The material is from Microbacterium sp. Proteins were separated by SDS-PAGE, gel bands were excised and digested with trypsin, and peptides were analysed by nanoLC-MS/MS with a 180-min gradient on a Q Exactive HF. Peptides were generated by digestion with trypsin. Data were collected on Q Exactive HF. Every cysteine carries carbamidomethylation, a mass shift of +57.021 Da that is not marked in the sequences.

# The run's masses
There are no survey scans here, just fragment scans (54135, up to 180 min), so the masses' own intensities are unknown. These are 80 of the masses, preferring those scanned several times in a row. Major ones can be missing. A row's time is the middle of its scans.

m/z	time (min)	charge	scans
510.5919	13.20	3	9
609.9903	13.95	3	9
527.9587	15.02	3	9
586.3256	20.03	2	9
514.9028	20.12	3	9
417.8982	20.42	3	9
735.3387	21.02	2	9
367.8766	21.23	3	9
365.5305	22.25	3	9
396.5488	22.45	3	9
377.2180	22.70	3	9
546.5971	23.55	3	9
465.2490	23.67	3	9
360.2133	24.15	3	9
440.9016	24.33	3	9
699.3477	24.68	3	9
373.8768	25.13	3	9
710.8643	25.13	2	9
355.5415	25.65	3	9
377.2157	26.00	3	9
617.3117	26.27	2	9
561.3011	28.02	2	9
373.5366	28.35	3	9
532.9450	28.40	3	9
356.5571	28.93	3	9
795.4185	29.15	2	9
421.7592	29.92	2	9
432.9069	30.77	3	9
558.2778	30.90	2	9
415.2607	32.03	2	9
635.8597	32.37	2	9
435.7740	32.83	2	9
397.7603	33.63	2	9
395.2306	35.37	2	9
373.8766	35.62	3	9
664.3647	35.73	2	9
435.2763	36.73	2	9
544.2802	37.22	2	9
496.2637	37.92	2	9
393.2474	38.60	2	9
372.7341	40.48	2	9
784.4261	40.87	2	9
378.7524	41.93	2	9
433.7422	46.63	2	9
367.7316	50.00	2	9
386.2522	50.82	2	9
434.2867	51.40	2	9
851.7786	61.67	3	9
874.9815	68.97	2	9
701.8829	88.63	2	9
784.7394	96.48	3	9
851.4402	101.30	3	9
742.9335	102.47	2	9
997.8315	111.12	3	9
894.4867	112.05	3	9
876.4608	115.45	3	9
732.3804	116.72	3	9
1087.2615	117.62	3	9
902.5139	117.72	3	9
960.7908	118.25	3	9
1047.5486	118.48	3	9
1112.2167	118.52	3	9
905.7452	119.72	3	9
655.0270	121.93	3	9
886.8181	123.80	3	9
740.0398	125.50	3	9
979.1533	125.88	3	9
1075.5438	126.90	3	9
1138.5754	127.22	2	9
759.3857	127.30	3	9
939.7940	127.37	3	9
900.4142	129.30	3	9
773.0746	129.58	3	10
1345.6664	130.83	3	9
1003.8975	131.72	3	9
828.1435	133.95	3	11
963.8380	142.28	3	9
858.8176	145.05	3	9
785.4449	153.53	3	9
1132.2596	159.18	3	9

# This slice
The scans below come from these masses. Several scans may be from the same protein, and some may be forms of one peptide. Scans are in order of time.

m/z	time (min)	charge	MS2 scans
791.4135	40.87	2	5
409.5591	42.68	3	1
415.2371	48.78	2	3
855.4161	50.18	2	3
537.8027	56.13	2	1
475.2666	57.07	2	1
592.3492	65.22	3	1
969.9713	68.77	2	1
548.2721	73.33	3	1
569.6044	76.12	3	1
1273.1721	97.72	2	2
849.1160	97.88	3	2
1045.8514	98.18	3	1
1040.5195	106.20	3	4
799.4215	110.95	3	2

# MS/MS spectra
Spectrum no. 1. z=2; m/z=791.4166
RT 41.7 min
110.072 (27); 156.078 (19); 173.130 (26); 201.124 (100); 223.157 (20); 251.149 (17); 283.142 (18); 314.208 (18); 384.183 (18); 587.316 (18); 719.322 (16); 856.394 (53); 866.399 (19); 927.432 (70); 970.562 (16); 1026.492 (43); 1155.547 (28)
Putative peptide: TVLLEVAHADAESAR (almost certain, 99%)
From: DEAD/DEAH box helicase (NMQ05_13525, A0ACD4B3P9, Microbacterium maritypicum)
Ions assigned: imm(H) (110.072), a2 (173.130), b2 (201.124), b3 (314.208), y7 (719.322), y8 (856.394), y9 (927.432), y10 (1026.492), y11 (1155.547)

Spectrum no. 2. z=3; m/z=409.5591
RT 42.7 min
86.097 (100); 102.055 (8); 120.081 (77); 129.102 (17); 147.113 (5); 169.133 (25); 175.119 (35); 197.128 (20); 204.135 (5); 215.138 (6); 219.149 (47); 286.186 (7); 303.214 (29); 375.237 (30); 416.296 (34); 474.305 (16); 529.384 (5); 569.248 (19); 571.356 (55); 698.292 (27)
Putative peptide: [-17.0265]-QWRDELLKR (almost certain, 99%)
From: DEAD/DEAH box helicase (NMQ05_13525, A0ACD4B3P9, Microbacterium maritypicum)
Ions assigned: imm(L/I) (86.097), imm(E) (102.055), y1 (175.119), y2-NH3 (286.186), y2 (303.214), y3 (416.296), y4 (529.384), b4 (569.248), b5 (698.292)

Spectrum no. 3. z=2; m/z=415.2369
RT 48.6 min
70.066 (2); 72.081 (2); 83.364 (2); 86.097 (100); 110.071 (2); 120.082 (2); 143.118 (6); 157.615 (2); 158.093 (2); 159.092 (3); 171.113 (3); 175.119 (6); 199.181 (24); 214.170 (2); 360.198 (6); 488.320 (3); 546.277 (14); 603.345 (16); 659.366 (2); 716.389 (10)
Putative peptide: LGLWNAR (almost certain, 99%)
From: DEAD/DEAH box helicase (NMQ05_13525, A0ACD4B3P9, Microbacterium maritypicum)
Ions assigned: imm(L/I) (86.097), a2 (143.118), y1-NH3 (158.093), imm(W) (159.092), b2 (171.113), y1 (175.119), y3 (360.198), y4 (546.277), y5 (659.366), y6 (716.389)

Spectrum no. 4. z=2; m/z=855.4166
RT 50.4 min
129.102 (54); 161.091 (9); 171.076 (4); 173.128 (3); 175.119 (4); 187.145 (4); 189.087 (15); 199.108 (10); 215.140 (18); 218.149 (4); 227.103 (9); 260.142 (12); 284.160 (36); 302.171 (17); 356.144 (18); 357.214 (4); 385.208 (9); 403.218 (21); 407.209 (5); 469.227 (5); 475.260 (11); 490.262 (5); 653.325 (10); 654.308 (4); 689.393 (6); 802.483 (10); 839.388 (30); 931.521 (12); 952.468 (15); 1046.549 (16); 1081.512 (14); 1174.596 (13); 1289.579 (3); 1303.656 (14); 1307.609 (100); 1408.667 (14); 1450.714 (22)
Putative peptide: TSLTPEEIGEYSGQAK (almost certain, 99%)
From: DEAD/DEAH box helicase (NMQ05_13525, A0ACD4B3P9, Microbacterium maritypicum)
Ions assigned: y1-H2O (129.102), a2 (161.091), b2-H2O (171.076), internal-LT-CO (187.145), b2 (189.087), internal-TP (199.108), internal-LT (215.140), y2 (218.149), internal-PE (227.103), b3-H2O (284.160), b3 (302.171), internal-PEE (356.144), b4-H2O (385.208), b4 (403.218), internal-PEEI (469.227), y5 (490.262), y6 (653.325), y12++ (654.308), y8 (839.388), y9 (952.468), y10 (1081.512), b12-H2O (1289.579), b12 (1307.609), y13 (1408.667)

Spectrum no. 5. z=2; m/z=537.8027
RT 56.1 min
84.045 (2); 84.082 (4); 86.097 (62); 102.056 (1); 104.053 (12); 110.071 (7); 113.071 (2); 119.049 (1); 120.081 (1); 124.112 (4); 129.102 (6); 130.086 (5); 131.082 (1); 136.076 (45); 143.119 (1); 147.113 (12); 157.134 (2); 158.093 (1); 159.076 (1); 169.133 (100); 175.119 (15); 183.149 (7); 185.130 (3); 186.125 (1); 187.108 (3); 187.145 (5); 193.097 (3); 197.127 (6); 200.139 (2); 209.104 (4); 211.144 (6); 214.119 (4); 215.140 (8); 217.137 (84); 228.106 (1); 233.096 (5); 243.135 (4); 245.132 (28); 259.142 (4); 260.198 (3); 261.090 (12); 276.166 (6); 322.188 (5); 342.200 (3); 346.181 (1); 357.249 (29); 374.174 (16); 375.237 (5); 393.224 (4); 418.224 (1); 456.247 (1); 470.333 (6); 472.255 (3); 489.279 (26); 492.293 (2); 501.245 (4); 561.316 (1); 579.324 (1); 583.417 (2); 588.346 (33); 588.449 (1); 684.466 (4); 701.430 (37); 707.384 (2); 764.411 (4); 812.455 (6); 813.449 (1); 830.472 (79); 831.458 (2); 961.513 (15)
Putative peptide: LMELVNVTR (almost certain, 99%)
Ions assigned: imm(E-H2O) (84.045), imm(L/I) (86.097), imm(E) (102.056), imm(M) (104.053), y1-NH3 (158.093), y1 (175.119), internal-VN-CO (186.125), internal-VN (214.119), internal-EL-CO (215.140), a2 (217.137), internal-ME-CO (233.096), internal-EL (243.135), b2 (245.132), y2-NH3 (259.142), internal-ME (261.090), y2 (276.166), internal-ELV (342.200), a3 (346.181), b3 (374.174), y3 (375.237), internal-ELVN (456.247), y4-NH3 (472.255), y4 (489.279), y5 (588.346), y6 (701.430), y7-H2O (812.455), y7-NH3 (813.449), y7 (830.472), y8 (961.513)

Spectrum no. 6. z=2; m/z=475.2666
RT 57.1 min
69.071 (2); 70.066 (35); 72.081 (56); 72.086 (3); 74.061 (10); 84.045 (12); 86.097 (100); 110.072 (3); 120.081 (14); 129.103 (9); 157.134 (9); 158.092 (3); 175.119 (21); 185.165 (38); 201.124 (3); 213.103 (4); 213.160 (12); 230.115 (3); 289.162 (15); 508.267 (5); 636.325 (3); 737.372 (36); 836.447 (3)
Putative peptide: IVTQWFR (almost certain, 99%)
From: Undecaprenyl-diphosphate phosphatase (NMQ05_09195, A0ACD4BCE2, Microbacterium maritypicum)
Ions assigned: imm(V) (72.081), imm(T) (74.061), imm(Q-NH3) (84.045), imm(L/I) (86.097), imm(F) (120.081), y1-NH3 (158.092), y1 (175.119), a2 (185.165), internal-VT (201.124), b2 (213.160), internal-TQ (230.115), y3 (508.267), y4 (636.325), y5 (737.372), y6 (836.447)

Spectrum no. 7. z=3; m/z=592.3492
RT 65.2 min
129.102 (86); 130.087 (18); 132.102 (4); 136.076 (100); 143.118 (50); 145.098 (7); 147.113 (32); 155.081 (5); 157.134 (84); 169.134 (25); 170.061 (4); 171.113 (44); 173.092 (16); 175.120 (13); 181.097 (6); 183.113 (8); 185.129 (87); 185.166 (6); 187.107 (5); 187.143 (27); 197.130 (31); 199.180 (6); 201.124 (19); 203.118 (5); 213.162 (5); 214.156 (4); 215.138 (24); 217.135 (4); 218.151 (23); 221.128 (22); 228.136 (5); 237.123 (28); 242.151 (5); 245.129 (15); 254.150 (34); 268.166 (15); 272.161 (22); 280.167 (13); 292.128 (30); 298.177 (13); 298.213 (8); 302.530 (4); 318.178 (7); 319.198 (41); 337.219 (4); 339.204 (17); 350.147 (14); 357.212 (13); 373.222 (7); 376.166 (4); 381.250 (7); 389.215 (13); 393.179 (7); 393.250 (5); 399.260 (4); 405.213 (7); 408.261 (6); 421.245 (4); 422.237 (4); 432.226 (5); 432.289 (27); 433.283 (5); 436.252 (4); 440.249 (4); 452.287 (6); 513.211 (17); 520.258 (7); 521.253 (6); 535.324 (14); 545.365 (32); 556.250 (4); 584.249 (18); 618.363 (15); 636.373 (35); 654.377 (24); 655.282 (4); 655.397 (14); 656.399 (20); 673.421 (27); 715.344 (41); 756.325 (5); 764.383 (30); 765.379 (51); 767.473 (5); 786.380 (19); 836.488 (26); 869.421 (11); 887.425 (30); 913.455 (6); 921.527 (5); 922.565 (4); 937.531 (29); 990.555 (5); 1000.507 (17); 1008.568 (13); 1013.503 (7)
Putative peptide: EVKPVTIATYQILTAK (almost certain, 99%)
From: DEAD/DEAH box helicase (NMQ05_13525, A0ACD4B3P9, Microbacterium maritypicum)
Ions assigned: y1-H2O (129.102), y1-NH3 (130.087), imm(Y) (136.076), y1 (147.113), a2 (201.124), y2 (218.151), b5-H2O++ (268.166), internal-PVT-H2O (280.167), internal-PVT (298.177), y3 (319.198), y6++ (337.219), b3-H2O (339.204), b3 (357.212), internal-TYQ (393.179), internal-ILTA (399.260), internal-YQI (405.213), y4 (432.289), b4-H2O (436.252), b5-H2O (535.324), y5 (545.365), b6-H2O (636.373), b6 (654.377), y6-NH3 (656.399), y6 (673.421), b7 (767.473), y7 (836.488), b9-H2O (921.527), y8 (937.531), y9-H2O (990.555), y9 (1008.568)
Probably mixed in: VATFPFMANGK/2 at m/z 591.80, with b2 (171.113), b3 (272.161), y3 (318.178), y4 (389.215), y5 (520.258)

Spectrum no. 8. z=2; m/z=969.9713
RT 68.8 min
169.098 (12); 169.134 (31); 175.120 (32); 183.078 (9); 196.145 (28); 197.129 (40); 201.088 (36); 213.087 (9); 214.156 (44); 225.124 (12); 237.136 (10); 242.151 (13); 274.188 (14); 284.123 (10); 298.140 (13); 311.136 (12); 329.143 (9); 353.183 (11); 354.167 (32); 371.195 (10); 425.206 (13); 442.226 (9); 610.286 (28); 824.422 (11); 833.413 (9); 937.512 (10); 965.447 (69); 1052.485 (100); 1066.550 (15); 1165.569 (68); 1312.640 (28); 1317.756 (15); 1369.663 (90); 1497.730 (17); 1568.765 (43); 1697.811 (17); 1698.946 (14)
Putative peptide: QIEAQGFISPAACYEVR (almost certain, 99%)
From: DEAD/DEAH box helicase (NMQ05_13525, A0ACD4B3P9, Microbacterium maritypicum)
Ions assigned: internal-PA (169.098), y1 (175.120), internal-EA-H2O (183.078), internal-EA (201.088), a2 (214.156), b2-NH3 (225.124), b2 (242.151), y2 (274.188), b3-H2O (353.183), b3-NH3 (354.167), b3 (371.195), b4-NH3 (425.206), b4 (442.226), b6-NH3 (610.286), y8 (965.447), y9 (1052.485), y10 (1165.569), y11 (1312.640), y12 (1369.663), y13 (1497.730), y14 (1568.765), y15 (1697.811)

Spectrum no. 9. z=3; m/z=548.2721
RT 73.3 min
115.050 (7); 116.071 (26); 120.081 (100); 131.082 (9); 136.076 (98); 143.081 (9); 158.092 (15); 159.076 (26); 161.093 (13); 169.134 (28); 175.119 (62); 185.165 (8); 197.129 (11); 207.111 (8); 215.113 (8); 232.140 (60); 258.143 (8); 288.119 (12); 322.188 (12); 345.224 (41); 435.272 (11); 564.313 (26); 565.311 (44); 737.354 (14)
Putative peptide: no reliable match

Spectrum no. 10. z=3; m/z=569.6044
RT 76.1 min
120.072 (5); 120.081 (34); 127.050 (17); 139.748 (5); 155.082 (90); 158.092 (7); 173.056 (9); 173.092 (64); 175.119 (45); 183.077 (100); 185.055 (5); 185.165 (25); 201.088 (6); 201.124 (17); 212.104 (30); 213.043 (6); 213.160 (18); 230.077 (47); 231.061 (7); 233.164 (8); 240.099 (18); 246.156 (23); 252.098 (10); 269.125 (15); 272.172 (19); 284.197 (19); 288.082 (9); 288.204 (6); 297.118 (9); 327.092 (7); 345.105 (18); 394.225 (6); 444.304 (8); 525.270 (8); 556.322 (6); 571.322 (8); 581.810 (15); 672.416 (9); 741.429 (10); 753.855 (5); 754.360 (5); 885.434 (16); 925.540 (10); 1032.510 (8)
Putative peptide: EAGGDDLFDDVERLR (almost certain, 99%)
Ions assigned: imm(F) (120.081), y1-NH3 (158.092), internal-GD (173.056), a2 (173.092), y1 (175.119), b2-H2O (183.077), b2 (201.088), internal-GGD (230.077), internal-DD (231.061), b3-H2O (240.099), internal-GDD (288.082), y2 (288.204), b4-H2O (297.118), internal-GGDD (345.105), y6++ (394.225), y3 (444.304), y8++ (525.270), y4-NH3 (556.322), y9++ (581.810), y5 (672.416), y13++ (753.855), y13++ isotope (754.360), y7-NH3 (885.434), y8-NH3 (1032.510)

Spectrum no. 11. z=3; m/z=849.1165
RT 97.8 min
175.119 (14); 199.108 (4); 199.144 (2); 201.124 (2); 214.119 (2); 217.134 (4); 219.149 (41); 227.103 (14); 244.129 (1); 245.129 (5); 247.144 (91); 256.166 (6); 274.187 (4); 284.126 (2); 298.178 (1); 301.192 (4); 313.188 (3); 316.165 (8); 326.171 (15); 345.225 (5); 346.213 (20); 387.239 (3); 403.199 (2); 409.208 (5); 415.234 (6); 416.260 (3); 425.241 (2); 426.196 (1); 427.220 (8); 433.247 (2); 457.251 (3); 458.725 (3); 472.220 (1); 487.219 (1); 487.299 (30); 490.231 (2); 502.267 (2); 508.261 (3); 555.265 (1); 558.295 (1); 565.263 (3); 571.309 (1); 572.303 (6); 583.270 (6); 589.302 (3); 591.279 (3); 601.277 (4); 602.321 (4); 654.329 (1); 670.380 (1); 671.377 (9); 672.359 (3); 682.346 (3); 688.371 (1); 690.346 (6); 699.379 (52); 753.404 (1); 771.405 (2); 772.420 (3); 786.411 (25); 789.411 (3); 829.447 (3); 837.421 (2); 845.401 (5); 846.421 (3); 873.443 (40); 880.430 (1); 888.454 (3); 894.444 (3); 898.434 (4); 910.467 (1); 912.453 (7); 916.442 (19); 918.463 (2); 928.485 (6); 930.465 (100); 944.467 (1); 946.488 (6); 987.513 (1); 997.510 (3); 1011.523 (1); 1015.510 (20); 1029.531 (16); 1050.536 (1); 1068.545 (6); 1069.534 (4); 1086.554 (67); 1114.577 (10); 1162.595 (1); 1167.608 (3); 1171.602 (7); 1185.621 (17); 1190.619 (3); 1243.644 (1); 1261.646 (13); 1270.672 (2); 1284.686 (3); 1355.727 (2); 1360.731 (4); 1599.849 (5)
Putative peptide: VFVPEVTSSPFAVVGVGSSPDAAAVR (almost certain, 99%)
Ions assigned: y1 (175.119), internal-PE-CO (199.108), internal-VV (199.144), internal-VT (201.124), internal-GVG (214.119), internal-PF-CO (217.134), a2 (219.149), internal-PE (227.103), internal-VGS (244.129), internal-PF (245.129), b2 (247.144), internal-VVG (256.166), y2 (274.187), internal-PDA (284.126), internal-VGVG (313.188), internal-PFA (316.165), internal-VPE (326.171), y3 (345.225), b3 (346.213), internal-SPFA (403.199), internal-PFAV (415.234), y4 (416.260), internal-VPEV (425.241), internal-PDAAA (426.196), internal-PEVT (427.220), y5 (487.299), b5 (572.303), y6 (602.321), b6 (671.377), y7-NH3 (682.346), y7 (699.379), b7 (772.420), y8 (786.411), y9 (873.443), y10-H2O (912.453), b9-H2O (928.485), y10 (930.465), b9 (946.488), y21++ (987.513), y11-H2O (1011.523), y11 (1029.531), y12-H2O (1068.545), y12-NH3 (1069.534), y12 (1086.554), y13-H2O (1167.608), y13 (1185.621), b11 (1190.619), b12-H2O (1243.644), b12 (1261.646), y14 (1284.686), y15 (1355.727), y17 (1599.849)

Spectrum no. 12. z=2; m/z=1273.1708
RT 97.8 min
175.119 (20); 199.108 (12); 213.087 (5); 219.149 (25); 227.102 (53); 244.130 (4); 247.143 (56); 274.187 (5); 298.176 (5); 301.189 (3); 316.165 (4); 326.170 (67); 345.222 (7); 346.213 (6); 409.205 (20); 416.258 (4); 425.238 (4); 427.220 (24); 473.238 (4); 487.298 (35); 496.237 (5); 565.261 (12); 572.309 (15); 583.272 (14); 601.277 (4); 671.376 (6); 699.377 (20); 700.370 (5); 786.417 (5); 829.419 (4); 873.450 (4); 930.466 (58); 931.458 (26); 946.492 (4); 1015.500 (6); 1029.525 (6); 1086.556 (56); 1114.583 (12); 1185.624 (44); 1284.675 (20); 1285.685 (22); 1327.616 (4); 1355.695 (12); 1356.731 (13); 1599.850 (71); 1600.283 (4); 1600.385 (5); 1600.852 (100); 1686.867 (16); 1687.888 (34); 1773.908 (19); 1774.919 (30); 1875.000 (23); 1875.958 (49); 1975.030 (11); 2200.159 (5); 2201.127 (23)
The same neutral mass as scan 11, in a different charge state and at about the same time. Shared peaks include that scan's y8, y9, y10, y11, y12, y13, y14 and y17.
Putative peptide: VFVPEVTSSPFAVVGVGSSPDAAAVR (almost certain, 99%)
Ions assigned: y1 (175.119), internal-PE-CO (199.108), internal-PD (213.087), a2 (219.149), internal-PE (227.102), internal-VGS (244.130), b2 (247.143), y2 (274.187), internal-PFA (316.165), internal-VPE (326.170), y3 (345.222), b3 (346.213), y4 (416.258), internal-VPEV (425.238), internal-PEVT (427.220), internal-FVPE (473.238), y5 (487.298), b5 (572.309), b6 (671.376), y7 (699.377), y8 (786.417), y9 (873.450), y10 (930.466), b9 (946.492), y11 (1029.525), y12 (1086.556), y13 (1185.624), y14 (1284.675), y14 isotope (1285.685), y17 (1599.850), y17 isotope (1600.852), y18 (1686.867), y19 (1773.908), y19 isotope (1774.919), y23 (2200.159), b23 (2201.127)

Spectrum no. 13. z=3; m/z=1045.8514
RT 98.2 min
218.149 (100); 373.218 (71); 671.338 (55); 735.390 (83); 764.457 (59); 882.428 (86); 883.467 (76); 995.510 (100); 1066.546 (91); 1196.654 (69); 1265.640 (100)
Putative peptide: VLAGTEQAIAELSADGGESAAQAIM[+15.9949]TTDTVAK (about even, 60%)
Ions assigned: y2 (218.149), y7 (735.390), y8 (882.428), y9 (995.510), y10 (1066.546), b12 (1196.654), y12 (1265.640)

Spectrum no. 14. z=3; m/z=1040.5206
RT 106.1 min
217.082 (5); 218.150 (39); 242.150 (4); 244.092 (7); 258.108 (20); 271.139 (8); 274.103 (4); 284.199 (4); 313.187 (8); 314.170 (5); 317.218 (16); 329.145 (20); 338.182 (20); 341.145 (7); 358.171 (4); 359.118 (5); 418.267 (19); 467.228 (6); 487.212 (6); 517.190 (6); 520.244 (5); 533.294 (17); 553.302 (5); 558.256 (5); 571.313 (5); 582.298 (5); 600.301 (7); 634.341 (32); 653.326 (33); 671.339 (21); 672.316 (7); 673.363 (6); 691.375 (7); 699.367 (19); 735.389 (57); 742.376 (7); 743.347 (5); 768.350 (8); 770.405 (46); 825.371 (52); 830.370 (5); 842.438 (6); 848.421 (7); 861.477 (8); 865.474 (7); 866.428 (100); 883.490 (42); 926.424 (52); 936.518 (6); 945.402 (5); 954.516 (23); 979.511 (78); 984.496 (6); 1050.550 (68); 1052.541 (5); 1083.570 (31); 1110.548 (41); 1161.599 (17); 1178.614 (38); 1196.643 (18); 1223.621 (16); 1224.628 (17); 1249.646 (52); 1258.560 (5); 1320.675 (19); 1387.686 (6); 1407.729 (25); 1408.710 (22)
Putative peptide: VLAGTEQAIAELSADGGESAAQAIMTTDTVAK (almost certain, 99%)
Ions assigned: internal-ES (217.082), y2 (218.150), internal-LAG (242.150), internal-ADG (244.092), internal-EQ (258.108), internal-AAQ (271.139), internal-SAD (274.103), b3 (284.199), internal-QAI (313.187), internal-IAE (314.170), y3 (317.218), internal-EQA (329.145), internal-SAAQ (358.171), internal-DGGE (359.118), y4 (418.267), y5 (533.294), b6-H2O (553.302), b6 (571.313), y6 (634.341), b7 (699.367), y7 (735.389), b8 (770.405), y8-H2O (848.421), b9-H2O (865.474), y8 (866.428), b9 (883.490), b10-H2O (936.518), b10 (954.516), y9 (979.511), y10 (1050.550), b11 (1083.570), y11 (1178.614), b12 (1196.643), y12 (1249.646), y13 (1320.675), y14 (1407.729)
Probably mixed in: GIPLHELTPTTGSLEDAYLALTGDSVEYR/3 at m/z 1040.19, with y2 (338.182), y3 (467.228), y5 (653.326), y6 (768.350), y7 (825.371), b8 (861.477), y8 (926.424), y10 (1110.548), y11 (1223.621)

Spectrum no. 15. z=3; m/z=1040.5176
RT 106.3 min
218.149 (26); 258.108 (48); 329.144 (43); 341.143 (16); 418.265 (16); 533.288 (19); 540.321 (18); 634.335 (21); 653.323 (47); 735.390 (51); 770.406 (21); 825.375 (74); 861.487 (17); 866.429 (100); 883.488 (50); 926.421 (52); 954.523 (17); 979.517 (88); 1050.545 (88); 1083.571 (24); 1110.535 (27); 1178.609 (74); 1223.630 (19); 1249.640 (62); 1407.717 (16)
The same precursor as scan 14 and at about the same time. The peaks in common include that scan's y6, y7, y8, y9, y10, y11, y12 and y14.
Putative peptide: VLAGTEQAIAELSADGGESAAQAIMTTDTVAK (highly likely, 90%)
Ions assigned: y2 (218.149), internal-EQ (258.108), internal-EQA (329.144), y4 (418.265), y5 (533.288), y6 (634.335), y7 (735.390), b8 (770.406), y8 (866.429), b9 (883.488), b10 (954.523), y9 (979.517), y10 (1050.545), b11 (1083.571), y23-NH3++ (1110.535), y11 (1178.609), y12 (1249.640), y14 (1407.717)
Probably mixed in: GIPLHELTPTTGSLEDAYLALTGDSVEYR/3 at m/z 1040.19, with y5 (653.323), y7 (825.375), b8 (861.487), y8 (926.421), y11 (1223.630)

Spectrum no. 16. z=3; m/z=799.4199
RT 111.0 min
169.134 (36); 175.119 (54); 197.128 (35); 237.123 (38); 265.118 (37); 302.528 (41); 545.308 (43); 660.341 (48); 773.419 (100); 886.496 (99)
Putative peptide: ADPVGFVEQAPNATLLIDELQR (about even, 60%)
Ions assigned: internal-PV-CO (169.134), y1 (175.119), internal-PV (197.128), y4 (545.308), y5 (660.341), y6 (773.419), y7 (886.496)

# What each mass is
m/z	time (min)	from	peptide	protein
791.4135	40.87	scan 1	TVLLEVAHADAESAR	DEAD/DEAH box helicase (A0ACD4B3P9)
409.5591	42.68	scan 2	[-17.0265]-QWRDELLKR	DEAD/DEAH box helicase (A0ACD4B3P9)
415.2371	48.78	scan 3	LGLWNAR	DEAD/DEAH box helicase (A0ACD4B3P9)
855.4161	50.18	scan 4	TSLTPEEIGEYSGQAK	DEAD/DEAH box helicase (A0ACD4B3P9)
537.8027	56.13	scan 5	LMELVNVTR	-
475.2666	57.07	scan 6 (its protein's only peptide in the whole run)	IVTQWFR	Undecaprenyl-diphosphate phosphatase (A0ACD4BCE2) (rests on one peptide)
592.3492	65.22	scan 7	EVKPVTIATYQILTAK	DEAD/DEAH box helicase (A0ACD4B3P9)
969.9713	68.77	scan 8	QIEAQGFISPAACYEVR	DEAD/DEAH box helicase (A0ACD4B3P9)
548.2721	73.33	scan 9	unlabelled	-
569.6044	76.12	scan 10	EAGGDDLFDDVERLR	-
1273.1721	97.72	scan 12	VFVPEVTSSPFAVVGVGSSPDAAAVR	-
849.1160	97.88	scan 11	VFVPEVTSSPFAVVGVGSSPDAAAVR	-
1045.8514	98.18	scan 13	VLAGTEQAIAELSADGGESAAQAIM[+15.9949]TTDTVAK (uncertain)	-
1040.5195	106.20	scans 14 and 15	VLAGTEQAIAELSADGGESAAQAIMTTDTVAK	-
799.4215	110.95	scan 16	ADPVGFVEQAPNATLLIDELQR (uncertain)	-

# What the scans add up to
- Scans 1, 2, 3, 4, 7 and 8: 6 peptides of DEAD/DEAH box helicase (NMQ05_13525, A0ACD4B3P9, Microbacterium maritypicum). These scans cover residues 13-27, 51-57, 236-276 and 351-367 of its 546 residues.